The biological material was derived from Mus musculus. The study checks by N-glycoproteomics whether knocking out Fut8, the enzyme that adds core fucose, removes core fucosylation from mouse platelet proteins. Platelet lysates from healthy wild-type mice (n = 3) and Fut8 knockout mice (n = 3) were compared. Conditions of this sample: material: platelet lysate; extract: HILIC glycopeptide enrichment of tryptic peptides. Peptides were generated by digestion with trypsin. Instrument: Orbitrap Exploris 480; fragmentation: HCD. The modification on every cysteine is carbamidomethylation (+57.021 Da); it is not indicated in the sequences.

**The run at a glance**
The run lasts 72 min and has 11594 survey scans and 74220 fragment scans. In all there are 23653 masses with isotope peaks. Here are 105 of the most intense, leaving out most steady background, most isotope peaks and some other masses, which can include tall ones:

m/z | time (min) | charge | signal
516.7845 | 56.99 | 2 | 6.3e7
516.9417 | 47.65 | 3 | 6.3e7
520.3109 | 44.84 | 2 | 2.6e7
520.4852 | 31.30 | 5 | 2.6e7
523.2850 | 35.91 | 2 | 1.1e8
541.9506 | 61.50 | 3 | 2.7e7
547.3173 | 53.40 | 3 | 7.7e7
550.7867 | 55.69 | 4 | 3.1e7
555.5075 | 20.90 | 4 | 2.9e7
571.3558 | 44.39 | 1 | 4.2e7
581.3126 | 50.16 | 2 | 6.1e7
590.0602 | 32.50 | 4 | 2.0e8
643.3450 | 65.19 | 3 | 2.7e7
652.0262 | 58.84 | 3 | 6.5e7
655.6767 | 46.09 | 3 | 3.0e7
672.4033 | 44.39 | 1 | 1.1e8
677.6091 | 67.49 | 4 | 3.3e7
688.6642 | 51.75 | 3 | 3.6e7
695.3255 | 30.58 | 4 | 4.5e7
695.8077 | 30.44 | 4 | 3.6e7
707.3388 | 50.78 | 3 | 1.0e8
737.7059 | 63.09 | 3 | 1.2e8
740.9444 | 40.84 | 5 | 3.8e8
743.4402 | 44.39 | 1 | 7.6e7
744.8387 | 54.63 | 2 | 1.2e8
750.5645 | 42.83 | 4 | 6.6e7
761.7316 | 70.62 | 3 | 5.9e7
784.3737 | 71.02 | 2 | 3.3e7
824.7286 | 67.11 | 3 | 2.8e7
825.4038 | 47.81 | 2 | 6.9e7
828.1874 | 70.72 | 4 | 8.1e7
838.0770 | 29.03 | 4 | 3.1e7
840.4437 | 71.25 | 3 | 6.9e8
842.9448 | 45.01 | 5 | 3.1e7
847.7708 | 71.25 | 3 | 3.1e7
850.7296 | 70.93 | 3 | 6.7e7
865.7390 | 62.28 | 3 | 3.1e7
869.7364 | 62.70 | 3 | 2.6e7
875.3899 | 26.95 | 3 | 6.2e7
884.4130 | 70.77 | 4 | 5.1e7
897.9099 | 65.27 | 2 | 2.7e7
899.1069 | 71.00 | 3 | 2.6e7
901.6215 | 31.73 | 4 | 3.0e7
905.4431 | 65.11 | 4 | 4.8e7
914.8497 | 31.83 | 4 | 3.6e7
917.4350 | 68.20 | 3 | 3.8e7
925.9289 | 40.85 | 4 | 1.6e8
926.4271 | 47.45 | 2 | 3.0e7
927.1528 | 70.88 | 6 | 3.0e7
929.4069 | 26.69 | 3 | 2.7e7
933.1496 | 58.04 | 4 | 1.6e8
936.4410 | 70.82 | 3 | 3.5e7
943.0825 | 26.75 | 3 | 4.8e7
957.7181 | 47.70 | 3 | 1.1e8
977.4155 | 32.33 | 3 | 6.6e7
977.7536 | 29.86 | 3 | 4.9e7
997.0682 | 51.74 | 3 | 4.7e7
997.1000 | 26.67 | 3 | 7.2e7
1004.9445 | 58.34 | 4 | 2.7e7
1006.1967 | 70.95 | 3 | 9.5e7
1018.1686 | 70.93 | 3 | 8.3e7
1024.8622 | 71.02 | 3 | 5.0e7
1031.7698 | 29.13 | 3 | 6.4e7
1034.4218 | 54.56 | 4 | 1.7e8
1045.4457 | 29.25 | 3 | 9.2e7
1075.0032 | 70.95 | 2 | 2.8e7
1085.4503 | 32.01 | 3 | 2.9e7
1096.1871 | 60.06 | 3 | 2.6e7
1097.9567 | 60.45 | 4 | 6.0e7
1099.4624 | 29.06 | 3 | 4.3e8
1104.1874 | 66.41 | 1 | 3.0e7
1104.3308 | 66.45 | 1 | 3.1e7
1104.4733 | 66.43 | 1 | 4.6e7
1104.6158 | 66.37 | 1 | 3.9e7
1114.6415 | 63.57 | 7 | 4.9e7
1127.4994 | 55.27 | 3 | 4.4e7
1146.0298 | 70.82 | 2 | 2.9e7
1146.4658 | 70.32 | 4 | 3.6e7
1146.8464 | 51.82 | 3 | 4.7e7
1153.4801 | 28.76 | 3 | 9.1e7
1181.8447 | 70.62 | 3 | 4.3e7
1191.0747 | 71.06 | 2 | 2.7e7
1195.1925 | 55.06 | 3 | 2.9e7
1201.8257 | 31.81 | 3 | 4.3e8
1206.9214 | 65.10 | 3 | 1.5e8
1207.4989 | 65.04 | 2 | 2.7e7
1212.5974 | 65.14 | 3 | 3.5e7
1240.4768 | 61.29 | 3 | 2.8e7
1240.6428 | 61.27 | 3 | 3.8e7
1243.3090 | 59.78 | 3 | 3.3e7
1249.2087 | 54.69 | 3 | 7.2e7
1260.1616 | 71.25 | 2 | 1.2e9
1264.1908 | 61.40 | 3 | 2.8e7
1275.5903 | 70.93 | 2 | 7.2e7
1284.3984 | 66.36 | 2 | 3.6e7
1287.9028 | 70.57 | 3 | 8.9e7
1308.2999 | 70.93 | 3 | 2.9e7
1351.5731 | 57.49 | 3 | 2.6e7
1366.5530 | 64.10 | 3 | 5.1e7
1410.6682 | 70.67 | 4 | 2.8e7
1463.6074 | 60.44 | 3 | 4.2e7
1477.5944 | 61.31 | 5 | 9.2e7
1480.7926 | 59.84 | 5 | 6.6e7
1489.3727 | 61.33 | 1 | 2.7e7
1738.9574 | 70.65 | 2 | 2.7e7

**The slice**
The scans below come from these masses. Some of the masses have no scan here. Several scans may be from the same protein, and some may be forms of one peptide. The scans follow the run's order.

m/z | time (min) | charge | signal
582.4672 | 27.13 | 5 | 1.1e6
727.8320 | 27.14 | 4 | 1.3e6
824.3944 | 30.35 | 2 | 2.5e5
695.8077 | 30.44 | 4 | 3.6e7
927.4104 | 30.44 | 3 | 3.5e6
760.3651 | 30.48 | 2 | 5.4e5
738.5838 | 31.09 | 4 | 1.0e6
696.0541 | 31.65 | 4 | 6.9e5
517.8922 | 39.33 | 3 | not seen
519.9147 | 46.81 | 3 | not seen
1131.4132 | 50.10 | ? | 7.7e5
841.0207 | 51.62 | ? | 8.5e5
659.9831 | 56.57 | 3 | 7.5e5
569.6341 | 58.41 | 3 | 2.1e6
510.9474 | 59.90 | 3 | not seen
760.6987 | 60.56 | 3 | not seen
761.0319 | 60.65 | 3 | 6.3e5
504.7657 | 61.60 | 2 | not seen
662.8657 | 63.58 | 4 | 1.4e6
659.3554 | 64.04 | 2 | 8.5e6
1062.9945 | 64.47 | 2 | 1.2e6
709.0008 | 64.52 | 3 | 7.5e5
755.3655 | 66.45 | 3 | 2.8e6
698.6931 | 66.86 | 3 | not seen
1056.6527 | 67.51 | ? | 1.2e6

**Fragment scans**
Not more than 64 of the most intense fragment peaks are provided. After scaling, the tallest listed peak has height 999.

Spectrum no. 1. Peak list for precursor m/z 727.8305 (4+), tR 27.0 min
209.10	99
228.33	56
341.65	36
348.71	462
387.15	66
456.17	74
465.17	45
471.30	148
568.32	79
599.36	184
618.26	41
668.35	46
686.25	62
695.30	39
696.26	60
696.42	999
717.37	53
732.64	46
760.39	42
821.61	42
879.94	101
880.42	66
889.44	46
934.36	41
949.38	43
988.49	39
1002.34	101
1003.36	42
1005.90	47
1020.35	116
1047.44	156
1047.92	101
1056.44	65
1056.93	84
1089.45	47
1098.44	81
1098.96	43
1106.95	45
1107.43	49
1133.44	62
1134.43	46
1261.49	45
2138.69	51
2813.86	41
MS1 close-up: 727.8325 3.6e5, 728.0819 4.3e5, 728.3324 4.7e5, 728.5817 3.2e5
Call: AHTESCSCSLQQSPHADNTTPGAPARK
ID confidence: 0.99
Protein: cGMP-specific 3',5'-cyclic phosphodiesterase (Pde5a, Q8CG03)
Labelled peaks:
b2	209.10
y7^2	348.71
b7^2	387.15
y4	471.30
y6	599.36
y13^2	668.35
b6	686.25
y7	696.42
y15^2	760.39
y17-17^2	879.94
y19^2	988.49
b9-18	1002.34
b18^2	1005.90
b9	1020.35
b19-18^2	1047.44
b19-17^2	1047.92
b19^2	1056.44
b20-17^2	1098.44
b20^2	1106.95
b10	1133.44
b11	1261.49

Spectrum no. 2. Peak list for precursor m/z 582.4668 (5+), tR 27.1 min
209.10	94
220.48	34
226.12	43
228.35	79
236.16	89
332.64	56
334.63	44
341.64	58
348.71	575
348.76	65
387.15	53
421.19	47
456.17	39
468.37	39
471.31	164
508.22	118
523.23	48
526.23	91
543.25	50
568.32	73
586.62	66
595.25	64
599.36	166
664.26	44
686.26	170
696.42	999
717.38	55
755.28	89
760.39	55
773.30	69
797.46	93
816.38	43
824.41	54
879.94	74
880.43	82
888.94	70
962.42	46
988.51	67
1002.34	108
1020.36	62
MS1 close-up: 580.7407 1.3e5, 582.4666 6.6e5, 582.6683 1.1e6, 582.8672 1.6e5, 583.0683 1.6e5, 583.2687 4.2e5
Same neutral mass as scan 1, in a different charge state and at about the same time. Shared peaks include that scan's b7^2, b9, y4, y6, y7, y7^2, y15^2 and y19^2.
Call: AHTESCSCSLQQSPHADNTTPGAPARK
ID confidence: 0.90
Protein: cGMP-specific 3',5'-cyclic phosphodiesterase (Pde5a, Q8CG03)
Labelled peaks:
b2	209.10
int. PGA	226.12
y4^2	236.16
b6-18^2	334.63
y7^2	348.71
b7^2	387.15
b4-18	421.19
y4	471.31
b5-18	508.22
b5	526.23
y6	599.36
b6	686.26
y7	696.42
b7-18	755.28
y15^2	760.39
b7	773.30
y8	797.46
y16^2	824.41
y17-17^2	879.94
y19^2	988.51
b9-18	1002.34
b9	1020.36

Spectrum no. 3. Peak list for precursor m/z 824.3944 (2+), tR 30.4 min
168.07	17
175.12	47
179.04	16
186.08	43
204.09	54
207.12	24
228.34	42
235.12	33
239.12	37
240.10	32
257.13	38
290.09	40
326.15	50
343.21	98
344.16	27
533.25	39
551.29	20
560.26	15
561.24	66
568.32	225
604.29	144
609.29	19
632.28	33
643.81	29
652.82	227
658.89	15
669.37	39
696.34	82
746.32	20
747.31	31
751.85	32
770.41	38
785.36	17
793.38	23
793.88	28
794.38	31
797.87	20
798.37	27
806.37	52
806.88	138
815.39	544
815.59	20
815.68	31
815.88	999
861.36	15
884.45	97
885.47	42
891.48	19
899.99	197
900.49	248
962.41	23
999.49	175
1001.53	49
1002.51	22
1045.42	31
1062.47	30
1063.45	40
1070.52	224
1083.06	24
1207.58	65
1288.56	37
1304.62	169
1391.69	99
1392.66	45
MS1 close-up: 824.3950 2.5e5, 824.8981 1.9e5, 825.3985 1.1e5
Call: QQSPHADNTTPGAPAR
ID confidence: 0.99
Protein: cGMP-specific 3',5'-cyclic phosphodiesterase (Pde5a, Q8CG03)
Labelled peaks:
y1	175.12
int. PH-28	207.12
int. PH	235.12
b2-18	239.12
b2-17	240.10
b2	257.13
b3-18	326.15
y3	343.21
b3	344.16
y6-17	551.29
b5-18	560.26
b5-17	561.24
y6	568.32
y12^2	604.29
b6-17	632.28
y13-18^2	643.81
y13^2	652.82
y7	669.37
y14^2	696.34
b7-18	746.32
b7-17	747.31
y15-17^2	751.85
y8	770.41
precursor-18^2	815.39
precursor-17^2	815.88
y9	884.45
y10	999.49
b10-18	1062.47
b10-17	1063.45
y11	1070.52
y12	1207.58
b13-17	1288.56
y13	1304.62

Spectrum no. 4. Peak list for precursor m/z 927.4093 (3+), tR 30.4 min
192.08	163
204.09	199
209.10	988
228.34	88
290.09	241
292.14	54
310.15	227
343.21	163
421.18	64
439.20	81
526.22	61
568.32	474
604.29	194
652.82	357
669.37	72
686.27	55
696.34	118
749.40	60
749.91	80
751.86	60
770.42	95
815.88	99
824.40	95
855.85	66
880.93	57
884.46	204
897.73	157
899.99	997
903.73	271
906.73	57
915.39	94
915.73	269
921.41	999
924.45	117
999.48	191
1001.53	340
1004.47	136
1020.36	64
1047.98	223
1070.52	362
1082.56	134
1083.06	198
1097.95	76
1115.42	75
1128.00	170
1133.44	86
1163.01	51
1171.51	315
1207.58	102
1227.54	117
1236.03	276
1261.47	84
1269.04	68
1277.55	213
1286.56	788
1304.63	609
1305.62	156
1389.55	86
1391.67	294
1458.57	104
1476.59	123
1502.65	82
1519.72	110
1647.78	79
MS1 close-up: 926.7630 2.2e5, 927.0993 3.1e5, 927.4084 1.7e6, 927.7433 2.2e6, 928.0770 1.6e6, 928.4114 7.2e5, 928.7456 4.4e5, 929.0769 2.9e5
Compared with scan 1, this peptide measures about 128.09 Da lighter. The peaks in common include that scan's b2, b9 and b10. Moved by the same mass, divided by the ion's charge: scan 1's y4 to 343.21 (y3 here), y7 to 568.32 (y6 here), y15^2 to 696.34 (y14^2 here), y19^2 to 924.45 (y18^2 here).
Call: AHTESCSCSLQQSPHADNTTPGAPAR
ID confidence: 0.99
Protein: cGMP-specific 3',5'-cyclic phosphodiesterase (Pde5a, Q8CG03)
Labelled peaks:
b2	209.10
b3-18	292.14
b3	310.15
y3	343.21
b4-18	421.18
b4	439.20
b5	526.22
y6	568.32
y12^2	604.29
y13^2	652.82
y7	669.37
y14^2	696.34
y15-17^2	751.86
y8	770.42
y16-17^2	815.88
y16^2	824.40
b15^2	855.85
y17^2	880.93
y9	884.46
y25^3	903.73
precursor-18^3	921.41
y18^2	924.45
y10	999.48
y19^2	1004.47
b9	1020.36
y20^2	1047.98
y11	1070.52
b20-18^2	1097.95
b10-18	1115.42
y21^2	1128.00
b10	1133.44
y22-17^2	1163.01
y22^2	1171.51
y12	1207.58
y23-17^2	1227.54
y23^2	1236.03
y24-18^2	1277.55
y24^2	1286.56
y13	1304.63
b12	1389.55
y14	1391.67
b13-18	1458.57
b13	1476.59
y15	1519.72
y16	1647.78

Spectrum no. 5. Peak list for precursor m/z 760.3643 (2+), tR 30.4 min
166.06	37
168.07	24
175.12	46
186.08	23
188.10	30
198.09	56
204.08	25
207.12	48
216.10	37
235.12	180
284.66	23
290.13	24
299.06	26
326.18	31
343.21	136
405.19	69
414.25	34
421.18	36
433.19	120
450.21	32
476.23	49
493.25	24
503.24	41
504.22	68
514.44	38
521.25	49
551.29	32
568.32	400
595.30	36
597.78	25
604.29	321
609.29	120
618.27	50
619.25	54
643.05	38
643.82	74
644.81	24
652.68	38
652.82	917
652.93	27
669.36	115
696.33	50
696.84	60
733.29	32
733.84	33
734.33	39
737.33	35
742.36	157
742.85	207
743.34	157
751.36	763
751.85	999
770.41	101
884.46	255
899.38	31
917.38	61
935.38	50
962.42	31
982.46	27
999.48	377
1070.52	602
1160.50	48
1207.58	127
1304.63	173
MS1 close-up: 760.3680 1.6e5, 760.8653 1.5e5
Against scan 3, the neutral mass is about 128.06 Da lighter. Recurring here: scan 3's y9, y10, y11, y12, y12^2, y13, y13^2 and y14^2. Moved by the same mass: that scan's b3 to 216.10 (b2 here).
Call: QSPHADNTTPGAPAR
ID confidence: 0.99
Protein: cGMP-specific 3',5'-cyclic phosphodiesterase (Pde5a, Q8CG03)
Labelled peaks:
y1	175.12
a2	188.10
b2-18	198.09
int. PH-28	207.12
b2	216.10
int. PH	235.12
y3-17	326.18
y3	343.21
int. PHAD	421.18
b4-17	433.19
b4	450.21
a5	493.25
b5-18	503.24
b5-17	504.22
b5	521.25
y6-17	551.29
y6	568.32
y12^2	604.29
b6-17	619.25
y13-18^2	643.82
y13^2	652.82
y7	669.36
y14^2	696.33
y14^2 M+1	696.84
b7-17	733.29
precursor-18^2	751.36
precursor-17^2	751.85
y8	770.41
y9	884.46
b9-17	935.38
y10-17	982.46
y10	999.48
y11	1070.52
b12-17	1160.50
y12	1207.58
y13	1304.63

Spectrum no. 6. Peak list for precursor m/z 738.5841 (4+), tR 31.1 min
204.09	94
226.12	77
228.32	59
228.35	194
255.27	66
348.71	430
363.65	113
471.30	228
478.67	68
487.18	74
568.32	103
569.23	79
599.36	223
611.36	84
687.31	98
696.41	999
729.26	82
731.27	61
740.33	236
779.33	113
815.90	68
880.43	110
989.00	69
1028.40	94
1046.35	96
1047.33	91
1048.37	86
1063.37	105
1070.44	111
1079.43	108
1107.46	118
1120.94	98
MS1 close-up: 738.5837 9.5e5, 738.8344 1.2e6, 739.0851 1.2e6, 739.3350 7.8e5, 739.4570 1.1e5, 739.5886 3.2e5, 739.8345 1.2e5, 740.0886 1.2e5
Call: [+43.0058]-AHTESCSCSLQQSPHADNTTPGAPARK
ID confidence: 0.40
Protein: cGMP-specific 3',5'-cyclic phosphodiesterase (Pde5a, Q8CG03), if the peptide is right
Labelled peaks:
int. PGA	226.12
y7^2	348.71
y4	471.30
b5	569.23
y6	599.36
y7	696.41
b6	729.26
y16-17^2	815.90
b9	1063.37

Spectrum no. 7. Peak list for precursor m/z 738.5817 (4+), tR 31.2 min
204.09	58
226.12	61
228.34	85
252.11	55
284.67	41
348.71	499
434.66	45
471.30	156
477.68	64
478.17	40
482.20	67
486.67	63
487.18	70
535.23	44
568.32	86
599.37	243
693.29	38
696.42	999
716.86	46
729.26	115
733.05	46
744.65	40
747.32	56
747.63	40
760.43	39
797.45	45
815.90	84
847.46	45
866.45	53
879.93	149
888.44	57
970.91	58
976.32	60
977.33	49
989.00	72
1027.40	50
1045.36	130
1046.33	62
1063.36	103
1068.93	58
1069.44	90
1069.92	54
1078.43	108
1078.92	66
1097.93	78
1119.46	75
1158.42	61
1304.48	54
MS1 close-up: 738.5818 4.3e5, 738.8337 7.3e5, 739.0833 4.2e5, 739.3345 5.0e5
Against scan 2, this peptide measures about 43.00 Da heavier. Shared peaks include scan 2's y4, y6, y7, y7^2 and y8. Moved by the same mass: scan 2's b2 to 252.11, b6 to 729.26, b9 to 1063.36.
Call: [+43.0058]-AHTESCSCSLQQSPHADNTTPGAPARK
ID confidence: 0.85
Protein: cGMP-specific 3',5'-cyclic phosphodiesterase (Pde5a, Q8CG03)
Labelled peaks:
int. PGA	226.12
b2	252.11
y7^2	348.71
y4	471.30
b4	482.20
y6	599.37
y7	696.42
y14^2	716.86
b6	729.26
y8	797.45
y16-17^2	815.90
y17-17^2	879.93
y17^2	888.44
b8	976.32
b18^2	1027.40
b9-18	1045.36
b9	1063.36
b19-18^2	1068.93
b19-17^2	1069.44
b20-18^2	1119.46
b10-18	1158.42
b11	1304.48

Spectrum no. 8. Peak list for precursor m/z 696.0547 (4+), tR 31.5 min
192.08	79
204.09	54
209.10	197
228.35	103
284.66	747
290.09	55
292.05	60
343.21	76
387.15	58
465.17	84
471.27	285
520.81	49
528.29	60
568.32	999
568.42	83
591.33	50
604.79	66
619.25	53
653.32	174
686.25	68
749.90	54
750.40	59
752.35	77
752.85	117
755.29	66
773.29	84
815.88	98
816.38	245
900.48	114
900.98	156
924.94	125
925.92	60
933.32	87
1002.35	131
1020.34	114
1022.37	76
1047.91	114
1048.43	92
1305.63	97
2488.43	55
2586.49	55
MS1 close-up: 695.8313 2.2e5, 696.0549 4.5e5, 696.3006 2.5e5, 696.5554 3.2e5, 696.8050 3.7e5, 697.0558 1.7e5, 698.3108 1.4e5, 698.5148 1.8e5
Against scan 4, this peptide measures about 0.98 Da heavier. Shared peaks include that scan's b2, b9, y3 and y6. Shifted by that mass, divided by the ion's charge: that scan's y12^2 to 604.79, y13 to 1305.63, y13^2 to 653.32, y18^2 to 924.94.
Call: AHTESCSCSLQQSPHADN[+0.9840]TTPGAPAR
ID confidence: 0.80
Protein: cGMP-specific 3',5'-cyclic phosphodiesterase (Pde5a, Q8CG03), if the peptide is right
Labelled peaks:
b2	209.10
y6^2	284.66
y3	343.21
b7^2	387.15
y5	471.27
y6	568.32
y12^2	604.79
y13^2	653.32
b6	686.25
y15-17^2	752.35
y15-17^2 M+1	752.85
b7-18	755.29
b7	773.29
y16-18^2	815.88
y16-17^2	816.38
y18^2	924.94
b8	933.32
b9-18	1002.35
b9	1020.34
b19-18^2	1047.91
y13	1305.63

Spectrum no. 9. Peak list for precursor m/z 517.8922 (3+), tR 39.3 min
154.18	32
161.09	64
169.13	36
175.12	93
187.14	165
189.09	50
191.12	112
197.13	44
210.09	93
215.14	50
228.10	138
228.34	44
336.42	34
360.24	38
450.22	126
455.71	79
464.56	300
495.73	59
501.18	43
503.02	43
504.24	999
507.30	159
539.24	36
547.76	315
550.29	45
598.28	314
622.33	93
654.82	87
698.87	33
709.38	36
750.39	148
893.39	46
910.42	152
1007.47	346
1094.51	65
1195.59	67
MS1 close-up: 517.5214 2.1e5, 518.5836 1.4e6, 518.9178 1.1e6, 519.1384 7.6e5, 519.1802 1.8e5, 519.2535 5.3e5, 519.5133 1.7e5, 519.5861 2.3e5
Call: DNNNSNNRGNYNR
ID confidence: 0.90
Protein: Heterogeneous nuclear ribonucleoprotein U-like protein 1 (Hnrnpul1, Q8VDM6)
Labelled peaks:
y1	175.12
y8-17^2	495.73
y8^2	504.24
y9-17^2	539.24
y9^2	547.76
y8	1007.47
y9	1094.51

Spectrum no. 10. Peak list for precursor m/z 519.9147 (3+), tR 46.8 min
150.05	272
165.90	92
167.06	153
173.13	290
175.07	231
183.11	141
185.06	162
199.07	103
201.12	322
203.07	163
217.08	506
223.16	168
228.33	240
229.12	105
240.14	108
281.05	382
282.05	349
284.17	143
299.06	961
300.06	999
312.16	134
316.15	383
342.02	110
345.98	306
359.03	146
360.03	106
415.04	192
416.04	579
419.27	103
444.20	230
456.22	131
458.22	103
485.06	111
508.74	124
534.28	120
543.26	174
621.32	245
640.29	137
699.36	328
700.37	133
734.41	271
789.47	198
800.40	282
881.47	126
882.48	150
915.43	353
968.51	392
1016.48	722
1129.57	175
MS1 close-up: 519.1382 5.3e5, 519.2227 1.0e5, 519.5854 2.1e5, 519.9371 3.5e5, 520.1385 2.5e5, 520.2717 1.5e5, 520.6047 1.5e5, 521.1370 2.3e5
Call: DSEGTVSFLSDSGKK at M+1
ID confidence: 0.90
Protein: cGMP-specific 3',5'-cyclic phosphodiesterase (Pde5a, Q8CG03)
Labelled peaks:
a2	175.07
b2-18	185.06
b2	203.07
y5	534.28
y6	621.32
y7	734.41
y8	881.47
y9	968.51

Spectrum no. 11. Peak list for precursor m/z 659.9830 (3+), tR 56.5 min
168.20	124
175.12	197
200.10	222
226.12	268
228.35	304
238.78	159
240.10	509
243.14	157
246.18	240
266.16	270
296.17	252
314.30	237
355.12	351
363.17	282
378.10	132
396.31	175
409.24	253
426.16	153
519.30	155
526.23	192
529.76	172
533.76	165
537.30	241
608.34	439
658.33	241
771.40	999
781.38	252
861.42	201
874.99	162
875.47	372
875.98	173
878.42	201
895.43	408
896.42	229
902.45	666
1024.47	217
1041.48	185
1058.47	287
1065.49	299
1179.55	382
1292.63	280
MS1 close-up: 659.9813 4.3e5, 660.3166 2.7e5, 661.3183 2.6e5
Call: EQDANKINYMYAQYVK
ID confidence: 0.99
Protein: cGMP-specific 3',5'-cyclic phosphodiesterase (Pde5a, Q8CG03)
Labelled peaks:
int. AQ	200.10
b2-18	240.10
int. NK	243.14
y2	246.18
b3-18	355.12
int. YAQ	363.17
y3	409.24
b4-18	426.16
y4-18	519.30
int. YAQY	526.23
b9-18^2	529.76
y4	537.30
y5	608.34
y6	771.40
b7-18	781.38
b8-18	895.43
b8-17	896.42
y7	902.45
b9-18	1058.47
y8	1065.49
y9	1179.55
y10	1292.63

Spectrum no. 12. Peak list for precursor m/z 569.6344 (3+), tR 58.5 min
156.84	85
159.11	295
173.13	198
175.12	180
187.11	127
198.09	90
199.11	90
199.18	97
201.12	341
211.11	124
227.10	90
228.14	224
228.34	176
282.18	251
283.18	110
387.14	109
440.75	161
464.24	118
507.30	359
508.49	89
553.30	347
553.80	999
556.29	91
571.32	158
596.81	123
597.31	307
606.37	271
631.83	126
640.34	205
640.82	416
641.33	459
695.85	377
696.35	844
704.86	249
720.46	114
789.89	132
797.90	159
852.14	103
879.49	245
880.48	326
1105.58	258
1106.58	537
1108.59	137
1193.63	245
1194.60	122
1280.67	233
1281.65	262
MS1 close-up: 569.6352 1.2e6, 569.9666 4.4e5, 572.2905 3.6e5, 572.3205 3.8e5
Call: LSVQSSPECIVGKFR
ID confidence: 0.99
Protein: Coagulation factor XIII A chain (F13a1, Q8BH61)
Labelled peaks:
a2	173.13
y1	175.12
b2	201.12
b3-18	282.18
int. PEC	387.14
y4	507.30
y9^2	553.30
y10^2	596.81
y5	606.37
y12-17^2	695.85
y7	879.49
y9	1105.58

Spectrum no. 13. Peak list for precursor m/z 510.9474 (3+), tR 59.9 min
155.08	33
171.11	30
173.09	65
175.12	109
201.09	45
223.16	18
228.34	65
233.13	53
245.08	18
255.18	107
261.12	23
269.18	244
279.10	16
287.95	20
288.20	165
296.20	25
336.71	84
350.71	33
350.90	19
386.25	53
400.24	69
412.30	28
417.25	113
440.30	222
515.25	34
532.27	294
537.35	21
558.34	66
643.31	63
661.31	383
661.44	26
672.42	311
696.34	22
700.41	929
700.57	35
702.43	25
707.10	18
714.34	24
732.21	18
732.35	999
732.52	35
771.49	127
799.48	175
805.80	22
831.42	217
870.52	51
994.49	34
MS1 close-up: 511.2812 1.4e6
Call: GRLLPYVAEDELR
ID confidence: 0.99
Protein: Platelet glycoprotein Ib beta chain (Gp1bb, P56400)
Labelled peaks:
int. VA	171.11
int. AE-28	173.09
y1	175.12
int. AE	201.09
int. PY-28	233.13
int. ED	245.08
int. PY	261.12
b5^2	269.18
y2	288.20
b6^2	350.71
b7^2	400.24
a4	412.30
y3	417.25
b4	440.30
y4-17	515.25
y4	532.27
b5	537.35
y5-18	643.31
y5	661.31
a6	672.42
b6	700.41
y6-18	714.34
y6	732.35
a7	771.49
b7	799.48
y7	831.42
b8	870.52
y8	994.49

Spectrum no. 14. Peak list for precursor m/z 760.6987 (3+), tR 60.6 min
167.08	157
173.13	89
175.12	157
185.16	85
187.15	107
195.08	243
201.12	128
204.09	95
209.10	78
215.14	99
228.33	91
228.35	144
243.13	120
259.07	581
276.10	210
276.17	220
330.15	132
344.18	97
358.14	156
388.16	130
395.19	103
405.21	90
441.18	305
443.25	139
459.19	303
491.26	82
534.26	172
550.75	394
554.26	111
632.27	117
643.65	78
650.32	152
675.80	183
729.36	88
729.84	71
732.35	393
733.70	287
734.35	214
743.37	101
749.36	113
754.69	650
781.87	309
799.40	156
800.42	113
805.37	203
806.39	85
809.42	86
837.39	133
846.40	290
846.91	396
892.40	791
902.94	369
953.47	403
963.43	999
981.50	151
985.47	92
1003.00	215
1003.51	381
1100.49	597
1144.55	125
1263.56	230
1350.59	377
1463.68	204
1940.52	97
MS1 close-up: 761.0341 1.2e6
Call: QM[+15.9949]VTLEVLSYHASAAEEETR
ID confidence: 0.99
Protein: cGMP-specific 3',5'-cyclic phosphodiesterase (Pde5a, Q8CG03)
Labelled peaks:
int. VT-28	173.13
y1	175.12
int. TL-28	187.15
int. VT	201.12
int. HA	209.10
int. TL	215.14
int. LE	243.13
b2-17	259.07
b2	276.10
y2	276.17
int. TLE	344.18
b3-17	358.14
int. SYH	388.16
y3	405.21
int. VTLE	443.25
b4-17	459.19
y4	534.26
y10^2	550.75
b11-18^2	650.32
y12^2	675.80
b13-18^2	729.36
b13-17^2	729.84
y13^2	732.35
y6	734.35
precursor-18^3	754.69
y14^2	781.87
b7-18	799.40
y7	805.37
b15^2	809.42
y15-18^2	837.39
y15^2	846.40
y15^2 M+1	846.91
y8	892.40
y16^2	902.94
y17^2	953.47
y9	963.43
y18^2	1003.00
y18^2 M+1	1003.51
y10	1100.49
y11	1263.56
y12	1350.59
y13	1463.68

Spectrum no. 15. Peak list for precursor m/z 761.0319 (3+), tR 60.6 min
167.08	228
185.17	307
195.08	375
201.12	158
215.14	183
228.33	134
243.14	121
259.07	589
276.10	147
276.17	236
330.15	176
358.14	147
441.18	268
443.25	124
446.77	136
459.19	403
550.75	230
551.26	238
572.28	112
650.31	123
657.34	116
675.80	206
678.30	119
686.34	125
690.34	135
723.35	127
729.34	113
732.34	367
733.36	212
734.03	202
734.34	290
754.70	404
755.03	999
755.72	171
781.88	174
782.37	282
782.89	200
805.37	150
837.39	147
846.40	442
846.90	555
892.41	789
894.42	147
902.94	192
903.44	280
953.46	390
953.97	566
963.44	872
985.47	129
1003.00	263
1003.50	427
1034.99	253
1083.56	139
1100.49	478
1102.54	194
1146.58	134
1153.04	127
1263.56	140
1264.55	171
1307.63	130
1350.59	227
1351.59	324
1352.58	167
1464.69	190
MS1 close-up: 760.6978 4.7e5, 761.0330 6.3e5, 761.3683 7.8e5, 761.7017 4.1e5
Call: QM[+15.9949]VTLEVLSYHASAAEEETR at M+1
ID confidence: 0.99
Protein: cGMP-specific 3',5'-cyclic phosphodiesterase (Pde5a, Q8CG03)
Labelled peaks:
int. VT	201.12
int. TL	215.14
int. LE	243.14
b2-17	259.07
b2	276.10
y2	276.17
b3-17	358.14
int. VTLE	443.25
b4-17	459.19
y10^2	550.75
b11-18^2	650.31
y12^2	675.80
b12-17^2	686.34
y13^2	732.34
y6	734.34
precursor-18^3	754.70
precursor-17^3	755.03
y14^2	781.88
y14^2 M+1	782.37
y7	805.37
y15-18^2	837.39
y15^2	846.40
y15^2 M+1	846.90
y8	892.41
y16-17^2	894.42
y16^2	902.94
y16^2 M+1	903.44
y17^2	953.46
y17^2 M+1	953.97
y9	963.44
y18^2	1003.00
y18^2 M+1	1003.50
y10	1100.49
y11	1263.56
y12	1350.59
y12 M+1	1351.59

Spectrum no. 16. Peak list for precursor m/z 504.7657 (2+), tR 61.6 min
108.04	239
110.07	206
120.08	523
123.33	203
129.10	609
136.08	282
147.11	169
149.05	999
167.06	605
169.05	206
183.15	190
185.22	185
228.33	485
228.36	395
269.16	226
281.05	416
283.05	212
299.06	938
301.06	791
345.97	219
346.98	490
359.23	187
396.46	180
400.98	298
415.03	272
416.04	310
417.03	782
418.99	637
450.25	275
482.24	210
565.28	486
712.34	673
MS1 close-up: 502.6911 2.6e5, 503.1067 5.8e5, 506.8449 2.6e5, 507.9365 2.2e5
Call: no reliable match

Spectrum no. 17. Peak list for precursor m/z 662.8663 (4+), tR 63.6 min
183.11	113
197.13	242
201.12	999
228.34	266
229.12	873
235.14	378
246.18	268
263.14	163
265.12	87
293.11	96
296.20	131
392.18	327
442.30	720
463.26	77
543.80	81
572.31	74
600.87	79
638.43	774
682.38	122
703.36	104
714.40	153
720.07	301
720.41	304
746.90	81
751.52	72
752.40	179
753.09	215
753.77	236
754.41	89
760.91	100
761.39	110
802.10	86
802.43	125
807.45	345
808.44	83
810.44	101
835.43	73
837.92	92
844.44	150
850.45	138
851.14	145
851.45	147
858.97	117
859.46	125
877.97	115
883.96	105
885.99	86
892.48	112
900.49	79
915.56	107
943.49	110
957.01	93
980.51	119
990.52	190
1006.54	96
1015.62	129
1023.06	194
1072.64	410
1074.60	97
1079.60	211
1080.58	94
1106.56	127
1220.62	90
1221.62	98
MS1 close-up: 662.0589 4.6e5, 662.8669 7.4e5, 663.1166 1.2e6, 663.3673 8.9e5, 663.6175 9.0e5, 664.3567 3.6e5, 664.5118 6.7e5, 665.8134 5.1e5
Call: VEYVIGRYPQENKGTYIPVPVVK
ID confidence: 0.99
Protein: Coagulation factor XIII A chain (F13a1, Q8BH61)
Labelled peaks:
int. PV	197.13
a2	201.12
b2	229.12
int. YV-28	235.14
y2	246.18
int. YV	263.14
int. TY	265.12
int. EY	293.11
int. VPV	296.20
b3	392.18
y4	442.30
y11^2	600.87
y6	638.43
y18^3	682.38
b18^3	703.36
y19^3	720.07
y20^3	753.09
y21^3	807.45
y22^3	850.45
b8	980.51
y9	1015.62
y18^2	1023.06
y10	1072.64
y19^2	1079.60

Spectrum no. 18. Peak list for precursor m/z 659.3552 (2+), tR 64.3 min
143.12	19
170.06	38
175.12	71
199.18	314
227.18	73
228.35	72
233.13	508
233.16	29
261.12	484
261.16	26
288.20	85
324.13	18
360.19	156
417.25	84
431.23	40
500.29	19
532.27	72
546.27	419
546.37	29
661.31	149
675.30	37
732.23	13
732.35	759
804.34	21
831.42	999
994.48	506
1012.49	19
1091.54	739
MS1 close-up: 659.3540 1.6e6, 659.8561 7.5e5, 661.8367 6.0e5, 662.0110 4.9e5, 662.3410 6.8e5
Relative to scan 13, the neutral mass is about 213.12 Da lighter. The peaks in common include that scan's y1, y2, y3, y4, y5, y6, y7 and y8. Moved by the same mass: that scan's b4 to 227.18 (b2 here).
Call: LLPYVAEDELR
ID confidence: 0.99
Protein: Platelet glycoprotein Ib beta chain (Gp1bb, P56400)
Labelled peaks:
y1	175.12
a2	199.18
b2	227.18
int. PY-28	233.13
int. PY	261.12
y2	288.20
int. PYV	360.19
y3	417.25
int. PYVA	431.23
y4	532.27
y9^2	546.27
y5	661.31
int. PYVAED	675.30
y6	732.35
y7	831.42
y8	994.48
b9-18	1012.49
y9	1091.54

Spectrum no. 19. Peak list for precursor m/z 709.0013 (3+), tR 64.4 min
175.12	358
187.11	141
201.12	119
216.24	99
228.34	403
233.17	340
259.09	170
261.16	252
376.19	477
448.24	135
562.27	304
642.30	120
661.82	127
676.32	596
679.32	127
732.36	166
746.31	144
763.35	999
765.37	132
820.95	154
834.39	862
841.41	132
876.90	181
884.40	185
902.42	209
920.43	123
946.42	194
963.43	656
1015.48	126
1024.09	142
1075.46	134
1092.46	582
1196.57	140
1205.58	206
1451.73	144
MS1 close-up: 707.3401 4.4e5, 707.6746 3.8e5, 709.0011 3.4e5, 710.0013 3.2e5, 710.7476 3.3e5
Call: LFDVAEGSTLEEASNNCIR
ID confidence: 0.99
Protein: cGMP-specific 3',5'-cyclic phosphodiesterase (Pde5a, Q8CG03)
Labelled peaks:
y1	175.12
a2	233.17
int. EE	259.09
b2	261.16
b3	376.19
y3	448.24
y4	562.27
y5	676.32
b7	732.36
y6	763.35
y7	834.39
b9-18	902.42
b9	920.43
y8-17	946.42
y8	963.43
y9-17	1075.46
y9	1092.46
y10	1205.58

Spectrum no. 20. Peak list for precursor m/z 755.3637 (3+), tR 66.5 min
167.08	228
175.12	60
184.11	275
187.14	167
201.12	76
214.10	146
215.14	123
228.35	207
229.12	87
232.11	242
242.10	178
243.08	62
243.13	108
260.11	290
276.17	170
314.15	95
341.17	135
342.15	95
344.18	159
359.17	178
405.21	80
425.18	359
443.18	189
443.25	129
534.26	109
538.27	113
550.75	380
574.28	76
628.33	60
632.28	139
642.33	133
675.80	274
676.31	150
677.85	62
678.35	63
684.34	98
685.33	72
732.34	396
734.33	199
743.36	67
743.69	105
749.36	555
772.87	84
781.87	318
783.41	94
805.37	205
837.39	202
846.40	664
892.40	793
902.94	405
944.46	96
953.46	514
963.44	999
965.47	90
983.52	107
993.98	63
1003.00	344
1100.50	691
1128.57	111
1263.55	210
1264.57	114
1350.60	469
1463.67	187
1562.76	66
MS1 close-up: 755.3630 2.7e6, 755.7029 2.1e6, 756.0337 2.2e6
Compared with scan 14, the neutral mass is about 16.01 Da lighter. Shared peaks include scan 14's y12^2, y13, y13^2, y14^2, y15^2, y16^2, y17^2 and y18^2.
Call: QMVTLEVLSYHASAAEEETR
ID confidence: 0.99
Protein: cGMP-specific 3',5'-cyclic phosphodiesterase (Pde5a, Q8CG03)
Labelled peaks:
y1	175.12
int. TL-28	187.14
int. VT	201.12
int. TL	215.14
int. EV	229.12
a2	232.11
b2-18	242.10
b2-17	243.08
int. LE	243.13
b2	260.11
y2	276.17
b3-18	341.17
b3-17	342.15
int. TLE	344.18
b3	359.17
y3	405.21
int. VTLE	443.25
y4	534.26
y10^2	550.75
y11^2	632.28
b11-18^2	642.33
y12^2	675.80
b12-18^2	677.85
b12-18^2 M+1	678.35
b6-18	684.34
b6-17	685.33
y13^2	732.34
y6	734.33
precursor-18^3	749.36
y14-18^2	772.87
y14^2	781.87
b7-18	783.41
y7	805.37
y15-18^2	837.39
y15^2	846.40
y8	892.40
y16^2	902.94
y17-18^2	944.46
y17^2	953.46
y9	963.44
b9-18	983.52
y18-18^2	993.98
y18^2	1003.00
y10	1100.50
y11	1263.55
y12	1350.60
y13	1463.67
y14	1562.76

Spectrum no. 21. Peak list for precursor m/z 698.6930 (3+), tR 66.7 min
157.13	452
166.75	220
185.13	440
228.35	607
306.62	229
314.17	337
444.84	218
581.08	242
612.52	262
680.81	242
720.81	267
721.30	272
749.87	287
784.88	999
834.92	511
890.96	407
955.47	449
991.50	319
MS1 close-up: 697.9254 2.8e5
Call: IAELVAAEFFDQGDRERK
ID confidence: 0.60
Protein: cGMP-specific 3',5'-cyclic phosphodiesterase (Pde5a, Q8CG03), if the peptide is right
Labelled peaks:
a2	157.13
b2	185.13
b3	314.17
y13^2	784.88
y15^2	890.96
y16^2	955.47

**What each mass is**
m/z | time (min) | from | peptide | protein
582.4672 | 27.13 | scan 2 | AHTESCSCSLQQSPHADNTTPGAPARK | Pde5a
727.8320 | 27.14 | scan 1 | AHTESCSCSLQQSPHADNTTPGAPARK | Pde5a
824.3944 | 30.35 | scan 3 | QQSPHADNTTPGAPAR | Pde5a
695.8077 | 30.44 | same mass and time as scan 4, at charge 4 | AHTESCSCSLQQSPHADNTTPGAPAR | Pde5a
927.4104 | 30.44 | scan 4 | AHTESCSCSLQQSPHADNTTPGAPAR | Pde5a
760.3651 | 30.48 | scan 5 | QSPHADNTTPGAPAR | Pde5a
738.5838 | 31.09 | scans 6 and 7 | [+43.0058]-AHTESCSCSLQQSPHADNTTPGAPARK | Pde5a
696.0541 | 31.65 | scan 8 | AHTESCSCSLQQSPHADN[+0.9840]TTPGAPAR (uncertain) | Pde5a, if the peptide is right
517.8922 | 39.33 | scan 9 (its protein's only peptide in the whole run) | DNNNSNNRGNYNR | Hnrnpul1 (rests on one peptide)
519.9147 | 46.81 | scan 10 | DSEGTVSFLSDSGKK at M+1 | Pde5a
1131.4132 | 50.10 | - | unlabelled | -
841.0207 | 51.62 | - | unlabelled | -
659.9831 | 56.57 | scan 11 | EQDANKINYMYAQYVK | Pde5a
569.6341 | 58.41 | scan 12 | LSVQSSPECIVGKFR | F13a1
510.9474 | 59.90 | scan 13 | GRLLPYVAEDELR | Gp1bb
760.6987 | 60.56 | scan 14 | QM[+15.9949]VTLEVLSYHASAAEEETR | Pde5a
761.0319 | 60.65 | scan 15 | QM[+15.9949]VTLEVLSYHASAAEEETR at M+1 | Pde5a
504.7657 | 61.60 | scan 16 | unlabelled | -
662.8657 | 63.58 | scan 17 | VEYVIGRYPQENKGTYIPVPVVK | F13a1
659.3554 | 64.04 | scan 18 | LLPYVAEDELR | Gp1bb
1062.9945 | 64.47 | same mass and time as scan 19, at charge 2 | LFDVAEGSTLEEASNNCIR | Pde5a
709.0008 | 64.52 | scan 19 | LFDVAEGSTLEEASNNCIR | Pde5a
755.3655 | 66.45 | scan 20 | QMVTLEVLSYHASAAEEETR | Pde5a
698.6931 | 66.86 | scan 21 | IAELVAAEFFDQGDRERK (uncertain) | Pde5a, if the peptide is right
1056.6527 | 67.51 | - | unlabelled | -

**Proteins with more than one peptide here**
- Scans 1, 2, 3, 4, 5, 7, 10, 11, 14, 15, 19 and 20: 8 peptides of cGMP-specific 3',5'-cyclic phosphodiesterase (Pde5a, Q8CG03). These scans cover residues 64-90, 107-121, 194-212, 391-406 and 509-528 of its 865 residues. Scans 6, 8 and 21 may belong here too.
- Scans 12 and 17: 2 peptides of Coagulation factor XIII A chain (F13a1, Q8BH61). These scans cover residues 102-124 and 145-159 of its 732 residues.
- Scans 13 and 18: 2 peptides of Platelet glycoprotein Ib beta chain (Gp1bb, P56400). These scans cover residues 126-138 of its 206 residues.